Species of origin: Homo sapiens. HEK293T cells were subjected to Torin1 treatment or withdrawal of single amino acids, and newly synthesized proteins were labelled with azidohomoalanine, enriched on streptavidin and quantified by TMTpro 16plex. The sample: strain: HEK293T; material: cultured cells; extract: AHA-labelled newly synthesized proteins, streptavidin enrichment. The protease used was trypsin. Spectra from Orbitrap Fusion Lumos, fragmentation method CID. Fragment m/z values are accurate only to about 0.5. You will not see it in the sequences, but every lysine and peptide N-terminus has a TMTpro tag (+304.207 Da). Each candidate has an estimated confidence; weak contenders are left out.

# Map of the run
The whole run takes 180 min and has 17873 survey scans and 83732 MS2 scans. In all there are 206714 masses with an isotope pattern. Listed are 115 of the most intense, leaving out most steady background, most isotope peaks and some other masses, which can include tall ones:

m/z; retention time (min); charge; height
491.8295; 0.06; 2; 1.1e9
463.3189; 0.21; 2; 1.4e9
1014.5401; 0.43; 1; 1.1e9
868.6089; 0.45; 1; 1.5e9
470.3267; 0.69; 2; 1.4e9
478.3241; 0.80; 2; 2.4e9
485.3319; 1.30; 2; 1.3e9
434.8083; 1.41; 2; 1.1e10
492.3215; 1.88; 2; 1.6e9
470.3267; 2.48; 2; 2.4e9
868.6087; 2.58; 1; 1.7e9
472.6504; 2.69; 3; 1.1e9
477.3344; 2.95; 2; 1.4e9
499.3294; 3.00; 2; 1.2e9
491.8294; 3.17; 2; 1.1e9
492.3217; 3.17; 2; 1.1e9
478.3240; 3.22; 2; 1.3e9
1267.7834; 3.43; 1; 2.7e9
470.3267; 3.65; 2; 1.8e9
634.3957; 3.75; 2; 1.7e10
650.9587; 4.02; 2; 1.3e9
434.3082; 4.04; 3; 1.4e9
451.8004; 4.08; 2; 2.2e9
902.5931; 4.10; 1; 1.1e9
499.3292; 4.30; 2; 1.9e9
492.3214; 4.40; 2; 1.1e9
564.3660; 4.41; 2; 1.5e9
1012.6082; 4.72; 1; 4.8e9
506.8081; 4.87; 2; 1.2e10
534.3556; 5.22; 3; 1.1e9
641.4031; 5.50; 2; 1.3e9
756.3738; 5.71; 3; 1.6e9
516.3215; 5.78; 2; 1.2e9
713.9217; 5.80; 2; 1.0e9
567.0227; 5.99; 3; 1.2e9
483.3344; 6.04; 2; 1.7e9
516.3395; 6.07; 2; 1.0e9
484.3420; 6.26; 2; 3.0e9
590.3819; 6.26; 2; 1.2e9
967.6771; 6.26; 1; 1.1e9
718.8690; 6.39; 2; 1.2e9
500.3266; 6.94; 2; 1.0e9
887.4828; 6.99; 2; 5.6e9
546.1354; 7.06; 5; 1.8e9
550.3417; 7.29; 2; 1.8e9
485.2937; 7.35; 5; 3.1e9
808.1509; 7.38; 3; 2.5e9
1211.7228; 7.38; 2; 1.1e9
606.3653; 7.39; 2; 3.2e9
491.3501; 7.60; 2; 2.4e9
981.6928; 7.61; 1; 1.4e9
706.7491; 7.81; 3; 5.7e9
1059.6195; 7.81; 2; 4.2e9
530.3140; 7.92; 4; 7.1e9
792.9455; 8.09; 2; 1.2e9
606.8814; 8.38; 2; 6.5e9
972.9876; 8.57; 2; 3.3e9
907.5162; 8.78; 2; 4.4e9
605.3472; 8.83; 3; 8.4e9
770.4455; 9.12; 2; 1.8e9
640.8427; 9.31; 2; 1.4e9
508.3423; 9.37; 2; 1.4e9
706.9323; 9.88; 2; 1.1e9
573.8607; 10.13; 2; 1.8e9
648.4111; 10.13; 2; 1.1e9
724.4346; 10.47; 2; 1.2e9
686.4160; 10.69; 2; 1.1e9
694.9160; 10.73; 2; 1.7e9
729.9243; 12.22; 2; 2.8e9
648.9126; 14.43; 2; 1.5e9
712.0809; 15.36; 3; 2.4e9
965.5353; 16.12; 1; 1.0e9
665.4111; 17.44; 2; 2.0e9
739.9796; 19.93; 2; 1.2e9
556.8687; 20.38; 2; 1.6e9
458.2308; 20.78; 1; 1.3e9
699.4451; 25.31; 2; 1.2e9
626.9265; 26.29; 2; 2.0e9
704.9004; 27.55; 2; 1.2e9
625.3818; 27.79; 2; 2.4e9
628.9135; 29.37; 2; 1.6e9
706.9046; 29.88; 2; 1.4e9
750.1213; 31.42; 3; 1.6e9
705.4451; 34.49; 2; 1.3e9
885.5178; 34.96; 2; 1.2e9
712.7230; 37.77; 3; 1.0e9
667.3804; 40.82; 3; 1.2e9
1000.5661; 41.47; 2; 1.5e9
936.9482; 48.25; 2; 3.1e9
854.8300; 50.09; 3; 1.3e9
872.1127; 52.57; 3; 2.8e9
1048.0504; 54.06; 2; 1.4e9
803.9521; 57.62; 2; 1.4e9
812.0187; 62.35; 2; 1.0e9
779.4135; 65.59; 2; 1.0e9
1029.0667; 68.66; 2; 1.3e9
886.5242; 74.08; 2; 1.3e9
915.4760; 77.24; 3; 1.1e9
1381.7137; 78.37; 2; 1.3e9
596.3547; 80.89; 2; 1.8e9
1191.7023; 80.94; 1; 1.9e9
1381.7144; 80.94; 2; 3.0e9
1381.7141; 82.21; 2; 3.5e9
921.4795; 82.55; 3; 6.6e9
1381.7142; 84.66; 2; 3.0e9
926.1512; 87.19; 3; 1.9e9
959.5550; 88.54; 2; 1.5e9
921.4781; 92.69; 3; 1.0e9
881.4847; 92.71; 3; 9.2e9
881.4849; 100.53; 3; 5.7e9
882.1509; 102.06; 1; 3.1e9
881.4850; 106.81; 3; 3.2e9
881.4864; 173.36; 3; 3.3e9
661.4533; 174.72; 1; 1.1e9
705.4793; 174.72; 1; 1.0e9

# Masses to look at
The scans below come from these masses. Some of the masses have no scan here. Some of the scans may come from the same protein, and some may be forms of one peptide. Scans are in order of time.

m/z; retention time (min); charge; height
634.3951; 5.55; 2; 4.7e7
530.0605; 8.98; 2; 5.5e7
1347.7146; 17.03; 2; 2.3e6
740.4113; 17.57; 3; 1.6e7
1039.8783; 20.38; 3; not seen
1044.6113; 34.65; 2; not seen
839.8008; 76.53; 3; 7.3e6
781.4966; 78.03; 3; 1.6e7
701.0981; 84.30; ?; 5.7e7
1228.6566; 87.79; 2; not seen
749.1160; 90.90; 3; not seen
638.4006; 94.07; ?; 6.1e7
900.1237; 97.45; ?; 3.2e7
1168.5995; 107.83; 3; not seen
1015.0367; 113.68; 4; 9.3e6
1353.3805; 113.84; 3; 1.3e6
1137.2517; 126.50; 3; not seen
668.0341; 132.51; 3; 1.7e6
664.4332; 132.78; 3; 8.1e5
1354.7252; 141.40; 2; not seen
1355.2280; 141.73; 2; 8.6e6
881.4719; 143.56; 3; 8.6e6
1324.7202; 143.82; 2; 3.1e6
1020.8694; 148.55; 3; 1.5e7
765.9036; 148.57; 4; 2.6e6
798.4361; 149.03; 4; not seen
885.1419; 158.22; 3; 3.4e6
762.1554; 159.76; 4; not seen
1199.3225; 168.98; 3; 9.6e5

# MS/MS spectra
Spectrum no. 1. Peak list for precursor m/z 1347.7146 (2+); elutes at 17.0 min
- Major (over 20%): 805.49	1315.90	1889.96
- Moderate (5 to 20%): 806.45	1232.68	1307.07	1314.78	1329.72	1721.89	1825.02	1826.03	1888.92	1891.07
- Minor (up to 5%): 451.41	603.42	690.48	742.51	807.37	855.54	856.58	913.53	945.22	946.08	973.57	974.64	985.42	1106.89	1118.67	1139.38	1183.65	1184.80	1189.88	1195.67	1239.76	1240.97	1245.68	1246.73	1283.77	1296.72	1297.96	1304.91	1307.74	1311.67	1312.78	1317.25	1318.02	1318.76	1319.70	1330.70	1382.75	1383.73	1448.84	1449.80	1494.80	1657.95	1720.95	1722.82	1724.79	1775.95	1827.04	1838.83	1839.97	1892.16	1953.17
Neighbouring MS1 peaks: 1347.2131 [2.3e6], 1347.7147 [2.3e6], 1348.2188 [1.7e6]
Ions assigned:
y1 451.41
b3 603.42
b4 690.48
y3 742.51
b5 805.49
b5 M+1 806.45
y4 855.54
y4 M+1 856.58
b7 973.57
b7 M+1 974.64
y17++ 1139.38
b9 1183.65
y7 1246.73
a10 1283.77
b10 1311.67
b10 M+1 1312.78
y8 1383.73
b11 1448.84
b11 M+1 1449.80
y11 1721.89
y11 M+1 1722.82
b14 1839.97
y13 1889.96
y13 M+1 1891.07
Proposed peptide: LGQSDPAPLQHQ[+0.9840]M[+15.9949]DIYQK
Probability: 0.45
Other possibilities: LGQSDPAPLQ[+0.9840]HQM[+15.9949]DIYQK, 0.20; LGQSDPAPLQHQM[+15.9949]DIYQK picked at isotope +1, 0.15; LGQSDPAPLQHQM[+15.9949]DIYQ[+0.9840]K, 0.05
Protein: Transketolase (TKT, P29401)

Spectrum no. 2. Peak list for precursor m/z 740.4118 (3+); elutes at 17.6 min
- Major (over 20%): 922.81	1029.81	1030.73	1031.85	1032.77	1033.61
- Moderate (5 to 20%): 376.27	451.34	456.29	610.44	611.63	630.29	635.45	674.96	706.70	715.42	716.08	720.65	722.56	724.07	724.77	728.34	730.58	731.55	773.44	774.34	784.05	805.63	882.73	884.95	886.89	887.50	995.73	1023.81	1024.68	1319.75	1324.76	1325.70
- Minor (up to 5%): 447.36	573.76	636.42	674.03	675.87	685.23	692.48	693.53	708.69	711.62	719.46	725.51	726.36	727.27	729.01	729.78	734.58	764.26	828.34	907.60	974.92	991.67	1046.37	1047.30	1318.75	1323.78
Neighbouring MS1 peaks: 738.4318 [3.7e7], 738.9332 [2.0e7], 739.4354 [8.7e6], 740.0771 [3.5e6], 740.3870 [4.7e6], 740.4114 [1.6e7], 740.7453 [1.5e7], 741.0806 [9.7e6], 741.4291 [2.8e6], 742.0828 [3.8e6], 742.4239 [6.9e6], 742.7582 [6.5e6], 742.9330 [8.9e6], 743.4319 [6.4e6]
Ions assigned:
b1 376.27
b2 447.36
y4 456.29
b3 610.44
y13++ 724.07
y6 725.51
b4 773.44
b4 M+1 774.34
y14++ 805.63
b13++ 882.73
y15++ 886.89
y16++ 922.81
Proposed peptide: AAYYPPSQIAQLRPSPR
Probability: 0.99
Protein: Polyadenylate-binding protein 1 (PABPC1, P11940)

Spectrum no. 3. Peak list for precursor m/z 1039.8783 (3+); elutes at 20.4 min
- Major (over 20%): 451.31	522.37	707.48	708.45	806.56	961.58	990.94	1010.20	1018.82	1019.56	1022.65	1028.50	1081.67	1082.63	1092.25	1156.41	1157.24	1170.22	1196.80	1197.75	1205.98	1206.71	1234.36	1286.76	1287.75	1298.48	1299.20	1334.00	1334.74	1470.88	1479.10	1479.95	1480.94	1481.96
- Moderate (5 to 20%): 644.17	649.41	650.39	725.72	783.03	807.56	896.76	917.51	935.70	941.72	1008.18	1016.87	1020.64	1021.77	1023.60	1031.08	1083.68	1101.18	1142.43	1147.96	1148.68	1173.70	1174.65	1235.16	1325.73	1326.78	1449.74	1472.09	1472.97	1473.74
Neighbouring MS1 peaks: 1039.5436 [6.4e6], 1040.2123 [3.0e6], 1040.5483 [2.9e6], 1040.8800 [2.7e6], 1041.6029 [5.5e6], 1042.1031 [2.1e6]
Ions assigned:
y1 451.31
y2 522.37
b3 649.41
y4 707.48
y4 M+1 708.45
b11++ 783.03
y5 806.56
y5 M+1 807.56
b14++ 961.58
b15-H2O++ 1010.20
b15++ 1018.82
y7 1081.67
y7 M+1 1082.63
b17++ 1156.41
y8 1196.80
b18++ 1205.98
b20++ 1298.48
y9 1325.73
y9 M+1 1326.78
b21++ 1334.00
Proposed peptide: TSRPEN[+0.9840]AIIYNNNEDFQVGQAK
Probability: 0.50
Other possibilities: TSR[+0.9840]PENAIIYNNNEDFQVGQAK, 0.20; TSRPENAIIYN[+0.9840]NNEDFQVGQAK, 0.15; TSRPENAIIYNNN[+0.9840]EDFQVGQAK, 0.05
Protein: Transketolase (TKT, P29401)

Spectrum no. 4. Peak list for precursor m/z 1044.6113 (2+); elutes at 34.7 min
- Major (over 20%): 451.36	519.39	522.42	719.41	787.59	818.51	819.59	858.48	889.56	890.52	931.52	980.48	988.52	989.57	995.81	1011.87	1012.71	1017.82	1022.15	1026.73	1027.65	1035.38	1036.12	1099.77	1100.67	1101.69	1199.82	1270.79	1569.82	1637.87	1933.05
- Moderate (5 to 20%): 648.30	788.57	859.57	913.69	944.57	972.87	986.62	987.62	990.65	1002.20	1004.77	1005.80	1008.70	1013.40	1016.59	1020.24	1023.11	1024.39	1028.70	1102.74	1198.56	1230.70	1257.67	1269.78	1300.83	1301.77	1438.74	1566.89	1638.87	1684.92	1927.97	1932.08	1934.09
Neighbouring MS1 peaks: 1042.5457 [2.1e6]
Ions assigned:
y1 451.36
b2 519.39
y2 522.42
b3 648.30
b4 719.41
y4 787.59
b5 818.51
y5 858.48
y5 M+1 859.57
b6 889.56
y6 987.62
b7 988.52
y7 1100.67
b8 1101.69
b8 M+1 1102.74
y8 1199.82
b9 1230.70
y9 1270.79
b10 1301.77
b11 1438.74
b12 1566.89
y12 1569.82
b13 1637.87
b13 M+1 1638.87
y13 1684.92
Proposed peptide: VDEAVAVLQ[+0.9840]AHQAK
Probability: 0.85
Protein: Polyadenylate-binding protein 1 (PABPC1, P11940) (or a close relative)

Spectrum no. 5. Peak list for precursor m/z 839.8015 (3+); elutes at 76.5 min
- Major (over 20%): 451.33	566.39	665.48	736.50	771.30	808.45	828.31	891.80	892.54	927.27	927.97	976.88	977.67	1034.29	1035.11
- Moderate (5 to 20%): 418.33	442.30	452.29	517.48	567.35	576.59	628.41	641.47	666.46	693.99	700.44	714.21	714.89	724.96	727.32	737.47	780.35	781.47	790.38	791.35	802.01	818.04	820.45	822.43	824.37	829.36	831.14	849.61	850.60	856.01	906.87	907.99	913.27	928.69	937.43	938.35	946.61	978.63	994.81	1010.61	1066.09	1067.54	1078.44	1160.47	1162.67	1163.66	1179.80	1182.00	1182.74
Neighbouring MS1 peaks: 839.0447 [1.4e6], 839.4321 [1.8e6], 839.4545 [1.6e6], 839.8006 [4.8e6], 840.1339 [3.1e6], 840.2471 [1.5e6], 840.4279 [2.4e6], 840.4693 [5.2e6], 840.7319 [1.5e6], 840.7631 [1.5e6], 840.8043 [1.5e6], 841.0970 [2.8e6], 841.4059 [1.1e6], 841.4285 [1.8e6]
Ions assigned:
b1 442.30
y1 451.33
y1 M+1 452.29
y2 566.39
y2 M+1 567.35
b8++ 576.59
y3 665.48
y3 M+1 666.46
y4 736.50
y4 M+1 737.47
b11++ 771.30
y5 849.61
b13++ 891.80
b14++ 927.27
b15++ 976.88
y6 977.67
y6 M+1 978.63
b16++ 1034.29
Proposed peptide: HPAGQQLDEFLQLAVDK
Probability: 0.99
Protein: MMS19 nucleotide excision repair protein homolog (MMS19, Q96T76)

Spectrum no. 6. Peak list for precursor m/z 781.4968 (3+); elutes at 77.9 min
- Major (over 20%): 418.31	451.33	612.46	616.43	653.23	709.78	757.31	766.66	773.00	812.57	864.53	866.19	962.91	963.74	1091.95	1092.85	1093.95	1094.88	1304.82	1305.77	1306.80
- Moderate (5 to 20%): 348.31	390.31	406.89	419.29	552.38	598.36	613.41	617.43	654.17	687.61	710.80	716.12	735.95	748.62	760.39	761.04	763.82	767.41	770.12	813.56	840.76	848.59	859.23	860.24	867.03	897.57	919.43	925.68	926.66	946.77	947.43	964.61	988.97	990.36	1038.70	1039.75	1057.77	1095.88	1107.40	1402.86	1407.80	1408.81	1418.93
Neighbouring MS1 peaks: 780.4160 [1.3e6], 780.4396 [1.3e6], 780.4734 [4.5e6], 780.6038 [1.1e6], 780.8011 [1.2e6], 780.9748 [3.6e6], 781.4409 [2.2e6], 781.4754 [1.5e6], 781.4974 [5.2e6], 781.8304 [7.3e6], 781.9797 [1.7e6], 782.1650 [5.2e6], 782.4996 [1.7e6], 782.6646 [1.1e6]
Ions assigned:
a1 390.31
b1 418.31
b1 M+1 419.29
b3-H2O 598.36
y5 612.46
b3 616.43
b3 M+1 617.43
y8++ 653.23
y9++ 709.78
b5 812.57
b5 M+1 813.56
y12++ 864.53
b10++ 866.19
b6 925.68
b6 M+1 926.66
b7 1038.70
y8 1304.82
Proposed peptide: LPTPVLLPYKPQVIR
Probability: 0.90
Protein: MMS19 nucleotide excision repair protein homolog (MMS19, Q96T76)

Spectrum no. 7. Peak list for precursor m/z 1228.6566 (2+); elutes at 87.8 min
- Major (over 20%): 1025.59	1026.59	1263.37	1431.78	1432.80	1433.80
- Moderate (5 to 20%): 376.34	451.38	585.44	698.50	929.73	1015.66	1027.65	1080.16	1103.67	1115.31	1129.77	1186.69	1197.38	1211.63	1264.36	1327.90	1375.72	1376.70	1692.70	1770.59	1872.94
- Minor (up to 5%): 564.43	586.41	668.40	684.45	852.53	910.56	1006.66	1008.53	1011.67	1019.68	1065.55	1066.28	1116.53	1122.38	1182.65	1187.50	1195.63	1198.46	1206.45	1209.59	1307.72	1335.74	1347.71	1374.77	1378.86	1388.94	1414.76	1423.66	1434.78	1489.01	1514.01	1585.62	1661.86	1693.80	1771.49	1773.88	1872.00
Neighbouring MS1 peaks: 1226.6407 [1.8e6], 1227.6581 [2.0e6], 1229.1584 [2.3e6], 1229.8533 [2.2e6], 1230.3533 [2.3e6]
Ions assigned:
y5 585.44
y5 M+1 586.41
b3 668.40
y6 684.45
b5 910.56
y8-NH3 929.73
b6-NH3 1008.53
y9-H2O 1015.66
b6 1025.59
b6 M+1 1026.59
y13-NH3 1414.76
b10 1423.66
y13 1431.78
b14 1872.00
Proposed peptide: LSYQNDPPFGSYVVPITVR
Probability: 0.90
Protein: Desmocollin-2 (DSC2, Q02487)

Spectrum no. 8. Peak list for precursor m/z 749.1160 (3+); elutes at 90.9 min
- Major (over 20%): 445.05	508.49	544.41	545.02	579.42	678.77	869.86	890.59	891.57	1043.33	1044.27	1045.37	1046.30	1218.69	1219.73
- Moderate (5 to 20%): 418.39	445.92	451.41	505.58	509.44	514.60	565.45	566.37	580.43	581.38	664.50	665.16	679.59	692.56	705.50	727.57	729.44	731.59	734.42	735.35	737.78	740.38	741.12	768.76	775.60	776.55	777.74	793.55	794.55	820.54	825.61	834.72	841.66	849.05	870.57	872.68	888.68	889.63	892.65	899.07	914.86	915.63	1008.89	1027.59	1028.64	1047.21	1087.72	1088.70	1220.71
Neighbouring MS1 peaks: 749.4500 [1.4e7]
Ions assigned:
b1 418.39
y1 451.41
y2 508.49
y2 M+1 509.44
y7++ 514.60
b7++ 544.41
b2 565.45
y3 579.42
y3 M+1 580.43
b9++ 678.77
y4 692.56
b4 775.60
y5 793.55
y5 M+1 794.55
b13++ 869.86
y6-H2O 872.68
b5 888.68
y6 890.59
y6 M+1 891.57
y14++ 914.86
y7 1027.59
b7 1087.72
Proposed peptide: LFPLIQAMHPTLAGK
Probability: 0.99
Protein: Polyadenylate-binding protein 1 (PABPC1, P11940) (or a close relative)

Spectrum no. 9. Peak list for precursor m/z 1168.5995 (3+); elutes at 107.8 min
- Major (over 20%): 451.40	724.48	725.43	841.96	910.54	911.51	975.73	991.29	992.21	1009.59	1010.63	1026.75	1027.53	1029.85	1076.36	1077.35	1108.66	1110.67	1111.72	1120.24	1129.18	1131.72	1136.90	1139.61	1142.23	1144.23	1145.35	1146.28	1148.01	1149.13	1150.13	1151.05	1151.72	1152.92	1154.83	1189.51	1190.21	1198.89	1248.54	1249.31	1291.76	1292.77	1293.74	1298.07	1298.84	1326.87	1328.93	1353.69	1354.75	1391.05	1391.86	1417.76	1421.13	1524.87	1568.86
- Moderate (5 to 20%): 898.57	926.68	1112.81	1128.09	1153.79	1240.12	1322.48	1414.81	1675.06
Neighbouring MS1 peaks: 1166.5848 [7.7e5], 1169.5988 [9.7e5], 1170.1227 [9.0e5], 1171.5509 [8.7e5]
Ions assigned:
y7 724.48
y7 M+1 725.43
y9 910.54
y9 M+1 911.51
b14++ 926.68
b6 975.73
b15++ 991.29
y10 1009.59
y10 M+1 1010.63
b16++ 1026.75
y30+++ 1029.85
b17++ 1076.36
y11 1108.66
b18-H2O++ 1110.67
b20-H2O++ 1189.51
b20++ 1198.89
b21++ 1248.54
b22++ 1298.07
y26++ 1322.48
y14 1353.69
y14 M+1 1354.75
b24++ 1391.05
b30++ 1675.06
Proposed peptide: ILTVEDHYYEGGIGEAVSSAVVGEPGITVTH
Probability: 0.90
Protein: Transketolase (TKT, P29401)

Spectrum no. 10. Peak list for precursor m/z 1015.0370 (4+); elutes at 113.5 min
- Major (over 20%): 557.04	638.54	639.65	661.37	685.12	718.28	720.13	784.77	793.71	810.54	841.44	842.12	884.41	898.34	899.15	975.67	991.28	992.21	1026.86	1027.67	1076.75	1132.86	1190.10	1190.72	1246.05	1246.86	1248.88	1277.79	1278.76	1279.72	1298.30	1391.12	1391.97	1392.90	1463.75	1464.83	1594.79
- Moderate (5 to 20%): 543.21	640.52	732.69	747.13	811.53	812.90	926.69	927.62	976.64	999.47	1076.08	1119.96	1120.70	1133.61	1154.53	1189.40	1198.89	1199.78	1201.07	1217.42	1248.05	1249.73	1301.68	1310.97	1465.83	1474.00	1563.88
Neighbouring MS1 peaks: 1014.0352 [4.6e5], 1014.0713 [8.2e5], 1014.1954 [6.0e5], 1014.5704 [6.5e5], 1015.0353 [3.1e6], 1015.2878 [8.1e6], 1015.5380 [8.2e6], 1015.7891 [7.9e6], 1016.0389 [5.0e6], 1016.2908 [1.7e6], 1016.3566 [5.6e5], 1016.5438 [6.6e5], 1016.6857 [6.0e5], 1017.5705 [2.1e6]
Relative to scan 9, the neutral mass is about 553.34 Da heavier. Shared peaks include that scan's b6, b14++, b15++, b16++, b17++, b20++ and b24++. Moved by the same mass: that scan's y7 to 1277.79 (y12 here), y9 to 1463.75 (y14 here).
Ions assigned:
b7++ 557.04
b8++ 638.54
y12++ 639.65
b9++ 720.13
y14++ 732.69
b10++ 784.77
y7 810.54
y7 M+1 811.53
b11++ 812.90
b12++ 841.44
b13++ 898.34
b14++ 926.69
b6 975.67
b6 M+1 976.64
b15++ 991.28
b16++ 1026.86
b17++ 1076.08
b18++ 1119.96
b20++ 1198.89
y25++ 1217.42
y26++ 1246.05
y12 1277.79
y12 M+1 1278.76
b24++ 1391.12
y28++ 1391.97
y14 1463.75
Proposed peptide: ILTVEDHYYEGGIGEAVSSAVVGEPGITVTHLAVNR
Probability: 0.99
Protein: Transketolase (TKT, P29401)

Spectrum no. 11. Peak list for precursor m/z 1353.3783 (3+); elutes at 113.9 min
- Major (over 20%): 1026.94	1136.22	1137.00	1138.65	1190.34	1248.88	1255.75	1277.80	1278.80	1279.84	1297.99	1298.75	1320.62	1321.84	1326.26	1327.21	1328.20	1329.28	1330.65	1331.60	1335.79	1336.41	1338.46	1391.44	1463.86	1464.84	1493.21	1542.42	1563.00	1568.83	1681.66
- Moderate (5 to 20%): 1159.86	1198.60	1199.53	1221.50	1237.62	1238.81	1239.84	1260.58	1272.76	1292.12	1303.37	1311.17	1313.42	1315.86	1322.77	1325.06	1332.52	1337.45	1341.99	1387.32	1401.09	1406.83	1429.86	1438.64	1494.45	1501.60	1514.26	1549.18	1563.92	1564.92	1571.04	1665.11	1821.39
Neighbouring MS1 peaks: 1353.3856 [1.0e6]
Ions assigned:
b20++ 1198.60
y12 1277.80
b22++ 1297.99
b23++ 1326.26
y13 1406.83
y14 1463.86
y15 1563.00
y15 M+1 1563.92
b12 1681.66
Proposed peptide: ILTVEDHYYEGGIGEAVSSAVVGEPGITVTHLAVNR picked at isotope +1
Probability: 0.45
Protein: Transketolase (TKT, P29401), if the peptide is right

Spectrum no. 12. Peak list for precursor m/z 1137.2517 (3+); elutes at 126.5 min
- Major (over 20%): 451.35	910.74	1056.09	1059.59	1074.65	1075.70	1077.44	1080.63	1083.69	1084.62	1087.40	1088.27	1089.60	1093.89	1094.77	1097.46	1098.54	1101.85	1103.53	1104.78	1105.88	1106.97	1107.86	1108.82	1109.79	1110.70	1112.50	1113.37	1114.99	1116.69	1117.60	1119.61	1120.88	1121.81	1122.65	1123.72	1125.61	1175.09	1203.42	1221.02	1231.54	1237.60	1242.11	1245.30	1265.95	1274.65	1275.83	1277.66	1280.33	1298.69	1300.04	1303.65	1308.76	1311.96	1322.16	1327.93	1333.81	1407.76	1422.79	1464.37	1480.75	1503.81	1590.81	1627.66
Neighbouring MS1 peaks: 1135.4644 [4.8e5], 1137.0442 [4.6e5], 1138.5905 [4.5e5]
Ions assigned:
y17++ 910.74
b7 1074.65
b7 M+1 1075.70
b18++ 1087.40
a8 or y20-NH3++ 1103.53
y10 1122.65
y10 M+1 1123.72
y11 1237.60
y24++ 1274.65
y12-NH3 1333.81
y13 1407.76
b11 1503.81
b12 1590.81
Proposed peptide: EEEAVLVGGEWSPSLDGLDPQADPQVLVR
Probability: 0.90
Protein: Cell cycle and apoptosis regulator protein 2 (CCAR2, Q8N163)

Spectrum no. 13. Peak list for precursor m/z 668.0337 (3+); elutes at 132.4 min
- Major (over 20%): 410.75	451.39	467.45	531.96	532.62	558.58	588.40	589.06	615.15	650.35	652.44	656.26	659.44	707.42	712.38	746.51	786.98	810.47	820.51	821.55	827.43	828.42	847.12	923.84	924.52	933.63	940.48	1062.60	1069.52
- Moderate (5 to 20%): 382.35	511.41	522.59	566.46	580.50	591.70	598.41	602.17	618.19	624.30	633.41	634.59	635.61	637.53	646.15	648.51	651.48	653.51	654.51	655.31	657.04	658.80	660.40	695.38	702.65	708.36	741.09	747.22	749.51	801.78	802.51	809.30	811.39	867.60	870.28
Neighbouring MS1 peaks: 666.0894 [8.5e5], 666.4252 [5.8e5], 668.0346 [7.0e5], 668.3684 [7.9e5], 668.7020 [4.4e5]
Ions assigned:
y3 382.35
y4 511.41
b7++ 531.96
b8++ 588.40
y5 598.41
b9++ 646.15
y11++ 648.51
y6-NH3 695.38
b4 707.42
b4 M+1 708.36
y6 712.38
b11++ 746.51
b5 820.51
b5 M+1 821.55
y7 827.43
y7 M+1 828.42
b13++ 867.60
b14++ 923.84
b6 933.63
y8 940.48
b7 1062.60
y9 1069.52
Proposed peptide: ITGMLLEIDNSELLH
Probability: 0.99
Protein: Polyadenylate-binding protein 1 (PABPC1, P11940) (or a close relative)

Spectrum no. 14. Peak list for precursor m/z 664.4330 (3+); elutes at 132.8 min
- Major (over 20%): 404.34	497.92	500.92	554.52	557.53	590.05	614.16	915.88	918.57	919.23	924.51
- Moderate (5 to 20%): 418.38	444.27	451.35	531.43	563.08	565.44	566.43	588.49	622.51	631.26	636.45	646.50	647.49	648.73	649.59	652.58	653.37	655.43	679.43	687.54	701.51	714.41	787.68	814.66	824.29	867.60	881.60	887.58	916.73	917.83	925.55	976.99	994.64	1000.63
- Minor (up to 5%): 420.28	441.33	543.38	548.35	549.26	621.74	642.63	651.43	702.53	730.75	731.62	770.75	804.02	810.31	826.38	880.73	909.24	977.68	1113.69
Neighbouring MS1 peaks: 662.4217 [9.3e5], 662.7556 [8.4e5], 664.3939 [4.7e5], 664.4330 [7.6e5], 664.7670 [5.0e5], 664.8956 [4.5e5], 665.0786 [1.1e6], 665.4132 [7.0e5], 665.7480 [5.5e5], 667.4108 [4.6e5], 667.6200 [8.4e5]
Ions assigned:
b1 418.38
y4-NH3 441.33
b2 531.43
b8++ 563.08
b3 588.49
b4 701.51
y16++ 787.68
b5 814.66
y9 867.60
b15++ 880.73
b16++ 909.24
Proposed peptide: LLGLLPGRPGLAALLGR
Probability: 0.75
Protein: CDP-diacylglycerol--glycerol-3-phosphate 3-phosphatidyltransferase, mitochondrial (PGS1, Q32NB8), if the peptide is right

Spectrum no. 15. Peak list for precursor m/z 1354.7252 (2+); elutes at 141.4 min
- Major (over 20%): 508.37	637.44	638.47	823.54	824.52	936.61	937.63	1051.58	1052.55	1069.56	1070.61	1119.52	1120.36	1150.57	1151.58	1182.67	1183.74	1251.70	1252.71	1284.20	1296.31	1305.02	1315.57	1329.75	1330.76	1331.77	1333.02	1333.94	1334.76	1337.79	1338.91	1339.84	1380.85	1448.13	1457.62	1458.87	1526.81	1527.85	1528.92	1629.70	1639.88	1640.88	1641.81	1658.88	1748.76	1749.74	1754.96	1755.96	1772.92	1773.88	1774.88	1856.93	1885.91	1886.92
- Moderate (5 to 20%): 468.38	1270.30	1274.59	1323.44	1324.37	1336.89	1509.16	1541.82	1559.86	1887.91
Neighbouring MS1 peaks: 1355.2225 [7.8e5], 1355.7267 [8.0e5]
Ions assigned:
b1 468.38
y2 508.37
y3 637.44
y4 823.54
y4 M+1 824.52
y5 936.61
y6 1051.58
y6 M+1 1052.55
b7 1069.56
b7 M+1 1070.61
y7 1150.57
y7 M+1 1151.58
b8 1182.67
b8 M+1 1183.74
y8 1251.70
b9 1329.75
b9 M+1 1330.76
b10 1457.62
y10 1526.81
y10 M+1 1527.85
b11-NH3 1541.82
y11 1639.88
b12-NH3 1640.88
b12-NH3 M+1 1641.81
y12 1754.96
b13 1772.92
b14 1885.91
Proposed peptide: YGINTTDIFQTVDLWEGK
Probability: 0.99
Protein: Transgelin-2 (TAGLN2, P37802)

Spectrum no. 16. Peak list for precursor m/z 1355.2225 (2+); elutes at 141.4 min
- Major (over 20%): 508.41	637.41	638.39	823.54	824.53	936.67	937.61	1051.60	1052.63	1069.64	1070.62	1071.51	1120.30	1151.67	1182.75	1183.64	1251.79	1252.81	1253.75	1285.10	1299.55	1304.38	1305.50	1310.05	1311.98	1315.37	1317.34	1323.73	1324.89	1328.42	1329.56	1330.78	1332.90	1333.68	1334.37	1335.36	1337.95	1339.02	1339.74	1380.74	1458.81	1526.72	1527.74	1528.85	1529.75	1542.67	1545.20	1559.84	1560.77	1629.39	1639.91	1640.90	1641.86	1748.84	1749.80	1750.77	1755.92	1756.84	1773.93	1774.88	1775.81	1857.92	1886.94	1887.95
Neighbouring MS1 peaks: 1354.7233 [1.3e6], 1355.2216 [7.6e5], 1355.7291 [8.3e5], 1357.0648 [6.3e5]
Compared with scan 15, this peptide measures about 0.99 Da heavier. The peaks in common include that scan's b7, b8, y2, y3, y4, y5, y6 and y8.
Ions assigned:
y2 508.41
y3 637.41
b3 638.39
y4 823.54
y5 936.67
y6 1051.60
b7 1069.64
b8 1182.75
y8 1251.79
y9 1380.74
b10 1458.81
y10 1527.74
y10 M+1 1528.85
b11-NH3 1542.67
b11 1559.84
b11 M+1 1560.77
y11 1640.90
y11 M+1 1641.86
y12 1755.92
b13 1773.93
b13 M+1 1774.88
b14 1886.94
Proposed peptide: YGINTTDIFQ[+0.9840]TVDLWEGK
Probability: 0.90
Other possibilities: YGIN[+0.9840]TTDIFQTVDLWEGK, 0.05
Protein: Transgelin-2 (TAGLN2, P37802)

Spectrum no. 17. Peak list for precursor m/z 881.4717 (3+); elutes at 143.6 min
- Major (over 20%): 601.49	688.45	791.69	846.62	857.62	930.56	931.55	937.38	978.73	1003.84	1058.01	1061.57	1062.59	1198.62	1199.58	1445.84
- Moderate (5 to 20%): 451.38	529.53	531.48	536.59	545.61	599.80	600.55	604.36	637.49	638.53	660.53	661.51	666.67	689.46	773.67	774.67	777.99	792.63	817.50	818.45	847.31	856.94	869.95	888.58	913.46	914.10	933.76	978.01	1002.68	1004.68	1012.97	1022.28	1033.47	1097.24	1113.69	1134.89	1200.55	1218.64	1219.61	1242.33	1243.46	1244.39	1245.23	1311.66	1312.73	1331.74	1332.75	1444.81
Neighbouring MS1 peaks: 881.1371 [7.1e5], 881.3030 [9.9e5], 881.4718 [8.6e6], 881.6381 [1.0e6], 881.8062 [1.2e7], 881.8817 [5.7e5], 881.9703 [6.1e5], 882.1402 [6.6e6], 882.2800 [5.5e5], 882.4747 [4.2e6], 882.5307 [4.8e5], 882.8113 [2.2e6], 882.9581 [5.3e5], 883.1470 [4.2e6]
Ions assigned:
b2 531.48
y10++ 599.80
y5 601.49
b3 660.53
b3 M+1 661.51
y6 688.45
y6 M+1 689.46
b4 773.67
b11++ 791.69
y7 817.50
y7 M+1 818.45
b12++ 856.94
b5 888.58
y8 930.56
b14++ 978.01
b6 1002.68
y9 1061.57
y9 M+1 1062.59
b17++ 1134.89
y10 1198.62
y10 M+1 1199.58
b8 1218.64
y11 1311.66
y11 M+1 1312.73
b9 1331.74
b9 M+1 1332.75
b10 1444.81
Proposed peptide: LLEIDNSELLHMLESPESLR
Probability: 0.99
Protein: Polyadenylate-binding protein 1 (PABPC1, P11940) (or a close relative)

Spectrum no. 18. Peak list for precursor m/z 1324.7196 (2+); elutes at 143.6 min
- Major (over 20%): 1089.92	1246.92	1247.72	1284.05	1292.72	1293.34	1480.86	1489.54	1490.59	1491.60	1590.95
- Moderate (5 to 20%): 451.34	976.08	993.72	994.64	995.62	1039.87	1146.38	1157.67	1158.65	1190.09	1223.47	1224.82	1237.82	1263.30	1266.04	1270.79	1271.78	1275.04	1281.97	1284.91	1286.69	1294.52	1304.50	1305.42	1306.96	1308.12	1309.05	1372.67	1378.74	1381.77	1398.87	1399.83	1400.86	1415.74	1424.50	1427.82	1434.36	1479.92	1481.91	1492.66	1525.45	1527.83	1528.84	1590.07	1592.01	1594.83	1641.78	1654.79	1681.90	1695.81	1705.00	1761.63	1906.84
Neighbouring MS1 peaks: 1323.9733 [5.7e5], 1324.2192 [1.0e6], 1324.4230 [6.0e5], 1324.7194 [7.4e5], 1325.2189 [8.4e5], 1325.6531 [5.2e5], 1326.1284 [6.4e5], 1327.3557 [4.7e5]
Ions assigned:
y1 451.34
y6 994.64
y6 M+1 995.62
y7 1157.67
y8 1270.79
y8 M+1 1271.78
b9 1378.74
y9-H2O 1381.77
y9 1399.83
y9 M+1 1400.86
y10 1528.84
b11 1654.79
Proposed peptide: NM[+15.9949]AEQIIQ[+0.9840]EIYSQIQSK
Probability: 0.45
Other possibilities: N[+0.9840]M[+15.9949]AEQIIQEIYSQIQSK, 0.20; NM[+15.9949]AEQIIQEIYSQIQSK picked at isotope +1, 0.10; NM[+15.9949]AEQ[+0.9840]IIQEIYSQIQSK, 0.05
Protein: Transketolase (TKT, P29401)

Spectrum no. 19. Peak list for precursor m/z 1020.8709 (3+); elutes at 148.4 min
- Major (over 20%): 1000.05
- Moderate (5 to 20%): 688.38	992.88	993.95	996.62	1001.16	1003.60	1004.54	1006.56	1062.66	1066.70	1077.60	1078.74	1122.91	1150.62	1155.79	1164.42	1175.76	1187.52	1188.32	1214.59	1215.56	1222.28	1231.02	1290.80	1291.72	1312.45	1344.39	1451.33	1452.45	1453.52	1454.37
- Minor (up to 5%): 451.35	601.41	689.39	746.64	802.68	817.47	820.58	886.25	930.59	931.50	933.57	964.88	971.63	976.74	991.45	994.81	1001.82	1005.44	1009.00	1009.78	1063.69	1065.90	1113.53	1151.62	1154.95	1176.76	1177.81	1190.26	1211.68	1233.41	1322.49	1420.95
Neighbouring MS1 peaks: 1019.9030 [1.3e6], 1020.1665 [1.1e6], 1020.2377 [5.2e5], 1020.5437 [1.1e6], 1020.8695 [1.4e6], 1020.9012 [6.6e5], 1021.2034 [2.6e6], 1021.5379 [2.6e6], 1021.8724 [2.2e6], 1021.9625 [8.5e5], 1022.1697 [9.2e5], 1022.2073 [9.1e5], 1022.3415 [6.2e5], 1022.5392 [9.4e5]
Compared with scan 17, the neutral mass is about 418.20 Da heavier. Recurring here: scan 17's y5, y6, y7 and y8. Shifted by that mass, divided by the ion's charge: scan 17's b14++ to 1187.52 (b18++ here).
Ions assigned:
y5 601.41
y6 688.38
y7 817.47
b5 820.58
y8 930.59
b6 933.57
b15++ 992.88
y17++ 1000.05
b7 1062.66
b7 M+1 1063.69
y9 1077.60
b8 1175.76
b8 M+1 1176.76
b18++ 1187.52
y10 1214.59
y10 M+1 1215.56
b9 1290.80
b9 M+1 1291.72
Proposed peptide: ITGMLLEIDNSELLHM[+15.9949]LESPESLR
Probability: 0.99
Protein: Polyadenylate-binding protein 1 (PABPC1, P11940) (or a close relative)

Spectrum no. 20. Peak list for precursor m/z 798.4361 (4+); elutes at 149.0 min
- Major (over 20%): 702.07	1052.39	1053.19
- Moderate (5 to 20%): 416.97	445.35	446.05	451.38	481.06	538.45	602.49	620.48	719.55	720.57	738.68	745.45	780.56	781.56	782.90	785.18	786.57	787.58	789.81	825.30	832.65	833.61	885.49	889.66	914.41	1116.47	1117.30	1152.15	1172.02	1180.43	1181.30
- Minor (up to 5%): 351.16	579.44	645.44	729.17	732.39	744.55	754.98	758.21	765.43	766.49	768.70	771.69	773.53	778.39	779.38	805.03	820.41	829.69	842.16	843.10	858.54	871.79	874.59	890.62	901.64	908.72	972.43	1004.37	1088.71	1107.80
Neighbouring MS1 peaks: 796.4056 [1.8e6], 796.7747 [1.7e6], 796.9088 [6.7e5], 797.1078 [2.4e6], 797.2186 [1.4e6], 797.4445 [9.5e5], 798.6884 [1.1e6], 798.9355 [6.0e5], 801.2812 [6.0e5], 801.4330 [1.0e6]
Ions assigned:
b5++ 416.97
b6++ 445.35
y3 451.38
b7++ 481.06
b3-H2O 602.49
b3 620.48
y5 645.44
y18+++ 702.07
b4 719.55
b4 M+1 720.57
y19-H2O+++ 738.68
y6 744.55
b5 832.65
y18++ 1052.39
b8 1088.71
y19++ 1116.47
y21++ 1180.43
Proposed peptide: TLTVLGAQPDLLSYEDLELAVGHLYR
Probability: 0.90
Protein: MMS19 nucleotide excision repair protein homolog (MMS19, Q96T76)

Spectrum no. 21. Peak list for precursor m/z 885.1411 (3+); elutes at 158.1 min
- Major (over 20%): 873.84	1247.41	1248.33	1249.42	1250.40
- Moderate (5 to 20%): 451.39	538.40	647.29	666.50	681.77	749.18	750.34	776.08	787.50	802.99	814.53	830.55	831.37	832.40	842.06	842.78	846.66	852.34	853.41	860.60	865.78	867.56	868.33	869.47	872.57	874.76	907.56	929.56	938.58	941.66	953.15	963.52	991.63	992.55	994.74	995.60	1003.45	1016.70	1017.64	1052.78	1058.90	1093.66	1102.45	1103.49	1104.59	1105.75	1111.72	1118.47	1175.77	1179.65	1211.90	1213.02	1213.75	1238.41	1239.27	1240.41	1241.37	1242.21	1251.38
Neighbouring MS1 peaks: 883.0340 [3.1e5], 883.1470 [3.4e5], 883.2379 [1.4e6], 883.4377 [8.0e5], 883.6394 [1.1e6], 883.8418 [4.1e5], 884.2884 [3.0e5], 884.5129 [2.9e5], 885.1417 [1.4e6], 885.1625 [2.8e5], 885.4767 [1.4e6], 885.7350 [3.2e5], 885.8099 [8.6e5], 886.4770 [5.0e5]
Ions assigned: nothing assigned
Proposed peptide: unknown

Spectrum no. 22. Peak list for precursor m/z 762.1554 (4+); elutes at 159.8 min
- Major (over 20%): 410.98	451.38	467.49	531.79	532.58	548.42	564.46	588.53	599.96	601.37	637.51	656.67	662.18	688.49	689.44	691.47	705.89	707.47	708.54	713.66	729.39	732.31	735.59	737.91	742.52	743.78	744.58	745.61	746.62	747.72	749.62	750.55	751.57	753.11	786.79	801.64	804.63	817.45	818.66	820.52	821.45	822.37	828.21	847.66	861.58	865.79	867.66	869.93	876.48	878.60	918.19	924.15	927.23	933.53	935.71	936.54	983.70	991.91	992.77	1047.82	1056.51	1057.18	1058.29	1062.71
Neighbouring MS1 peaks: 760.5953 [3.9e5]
Ions assigned:
a3 548.42
y5 601.37
y6 688.49
b4 707.47
b4 M+1 708.54
y7 817.45
b5 820.52
b13++ 867.66
b14++ 924.15
b6 933.53
y16++ 935.71
b15++ 992.77
y18++ 1056.51
b7 1062.71
Proposed peptide: ITGMLLEIDNSELLHMLESPESLR picked at isotope +1
Probability: 0.98
Protein: Polyadenylate-binding protein 1 (PABPC1, P11940) (or a close relative)

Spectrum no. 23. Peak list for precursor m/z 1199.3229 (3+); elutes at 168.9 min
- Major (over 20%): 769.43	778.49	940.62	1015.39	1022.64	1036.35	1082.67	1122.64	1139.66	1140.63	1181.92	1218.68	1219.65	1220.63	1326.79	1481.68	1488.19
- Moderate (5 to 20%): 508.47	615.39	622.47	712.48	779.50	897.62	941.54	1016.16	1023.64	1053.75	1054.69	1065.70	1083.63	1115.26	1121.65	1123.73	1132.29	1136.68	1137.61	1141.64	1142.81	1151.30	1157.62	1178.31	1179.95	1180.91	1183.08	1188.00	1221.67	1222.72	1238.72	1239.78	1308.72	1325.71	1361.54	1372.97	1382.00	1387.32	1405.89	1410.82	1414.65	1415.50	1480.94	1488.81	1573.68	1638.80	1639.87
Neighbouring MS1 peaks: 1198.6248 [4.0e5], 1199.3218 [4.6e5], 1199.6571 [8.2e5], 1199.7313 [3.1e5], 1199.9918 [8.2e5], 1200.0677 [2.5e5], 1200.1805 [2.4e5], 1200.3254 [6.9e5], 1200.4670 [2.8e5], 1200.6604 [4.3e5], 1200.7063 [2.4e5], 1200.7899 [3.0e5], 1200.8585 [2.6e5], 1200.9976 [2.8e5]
Ions assigned:
y2 508.47
b2 615.39
y3 622.47
y4 769.43
b3 778.49
b3 M+1 779.50
y5 897.62
b14++ 1015.39
b5 1022.64
b5 M+1 1023.64
y16++ 1036.35
y7 1082.67
y7 M+1 1083.63
y8-H2O 1121.65
y8-NH3 1122.64
y8-NH3 M+1 1123.73
y18-H2O++ 1132.29
y8 1139.66
y8 M+1 1140.63
b17++ 1179.95
b7 1218.68
b7 M+1 1219.65
y9 1238.72
y9 M+1 1239.78
y10-NH3 1308.72
y10 1325.71
y22++ 1361.54
b22++ 1414.65
b23++ 1488.19
b25++ 1573.68
Proposed peptide: YFYPFPVPPLLYQVELSVGGQQFNGK
Probability: 0.99
Protein: Double-stranded RNA-binding protein Staufen homolog 1 (STAU1, O95793)

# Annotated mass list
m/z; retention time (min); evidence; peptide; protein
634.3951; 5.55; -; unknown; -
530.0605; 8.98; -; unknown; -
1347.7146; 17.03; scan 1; LGQSDPAPLQHQ[+0.9840]M[+15.9949]DIYQK (uncertain); TKT
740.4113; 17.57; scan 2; AAYYPPSQIAQLRPSPR; PABPC1
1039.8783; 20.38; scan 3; TSRPEN[+0.9840]AIIYNNNEDFQVGQAK (site uncertain); TKT
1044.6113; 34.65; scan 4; VDEAVAVLQ[+0.9840]AHQAK; PABPC1 (or a close relative)
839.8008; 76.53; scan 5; HPAGQQLDEFLQLAVDK; MMS19
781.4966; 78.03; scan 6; LPTPVLLPYKPQVIR; MMS19
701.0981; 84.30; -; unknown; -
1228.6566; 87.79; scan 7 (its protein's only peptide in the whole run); LSYQNDPPFGSYVVPITVR; DSC2 (rests on one peptide)
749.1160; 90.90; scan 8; LFPLIQAMHPTLAGK; PABPC1 (or a close relative)
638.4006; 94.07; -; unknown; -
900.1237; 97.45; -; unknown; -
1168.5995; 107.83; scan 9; ILTVEDHYYEGGIGEAVSSAVVGEPGITVTH; TKT
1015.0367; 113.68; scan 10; ILTVEDHYYEGGIGEAVSSAVVGEPGITVTHLAVNR; TKT
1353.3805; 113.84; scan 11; ILTVEDHYYEGGIGEAVSSAVVGEPGITVTHLAVNR picked at isotope +1 (only a guess); TKT, if the peptide is right
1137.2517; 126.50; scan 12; EEEAVLVGGEWSPSLDGLDPQADPQVLVR; CCAR2
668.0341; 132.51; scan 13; ITGMLLEIDNSELLH; PABPC1 (or a close relative)
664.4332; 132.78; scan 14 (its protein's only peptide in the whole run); LLGLLPGRPGLAALLGR (uncertain); PGS1, if the peptide is right (rests on one peptide)
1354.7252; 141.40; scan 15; YGINTTDIFQTVDLWEGK; TAGLN2
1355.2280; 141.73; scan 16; YGINTTDIFQ[+0.9840]TVDLWEGK (site uncertain); TAGLN2
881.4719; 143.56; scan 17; LLEIDNSELLHMLESPESLR; PABPC1 (or a close relative)
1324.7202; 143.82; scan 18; NM[+15.9949]AEQIIQ[+0.9840]EIYSQIQSK (uncertain); TKT
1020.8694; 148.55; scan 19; ITGMLLEIDNSELLHM[+15.9949]LESPESLR; PABPC1 (or a close relative)
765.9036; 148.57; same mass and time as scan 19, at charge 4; ITGMLLEIDNSELLHM[+15.9949]LESPESLR; PABPC1 (or a close relative)
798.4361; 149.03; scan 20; TLTVLGAQPDLLSYEDLELAVGHLYR; MMS19
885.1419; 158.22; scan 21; unknown; -
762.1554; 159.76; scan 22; ITGMLLEIDNSELLHMLESPESLR picked at isotope +1; PABPC1 (or a close relative)
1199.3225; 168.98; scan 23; YFYPFPVPPLLYQVELSVGGQQFNGK; STAU1

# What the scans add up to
- Scans 1, 3, 9, 10 and 18: 5 peptides of Transketolase (TKT, P29401). These scans cover residues 187-204, 265-281, 472-493 and 556-591 of its 623 residues. Scan 11 may belong here too.
- Scans 2, 4, 8, 13, 17, 19 and 22: 6 peptides of Polyadenylate-binding protein 1 (PABPC1, P11940). These scans cover residues 420-436, 566-604 and 607-620 of its 636 residues. 5 of the peptides could also come from a close relative.
- Scans 5, 6 and 20: 3 peptides of MMS19 nucleotide excision repair protein homolog (MMS19, Q96T76). These scans cover residues 466-491, 768-784 and 984-998 of its 1030 residues.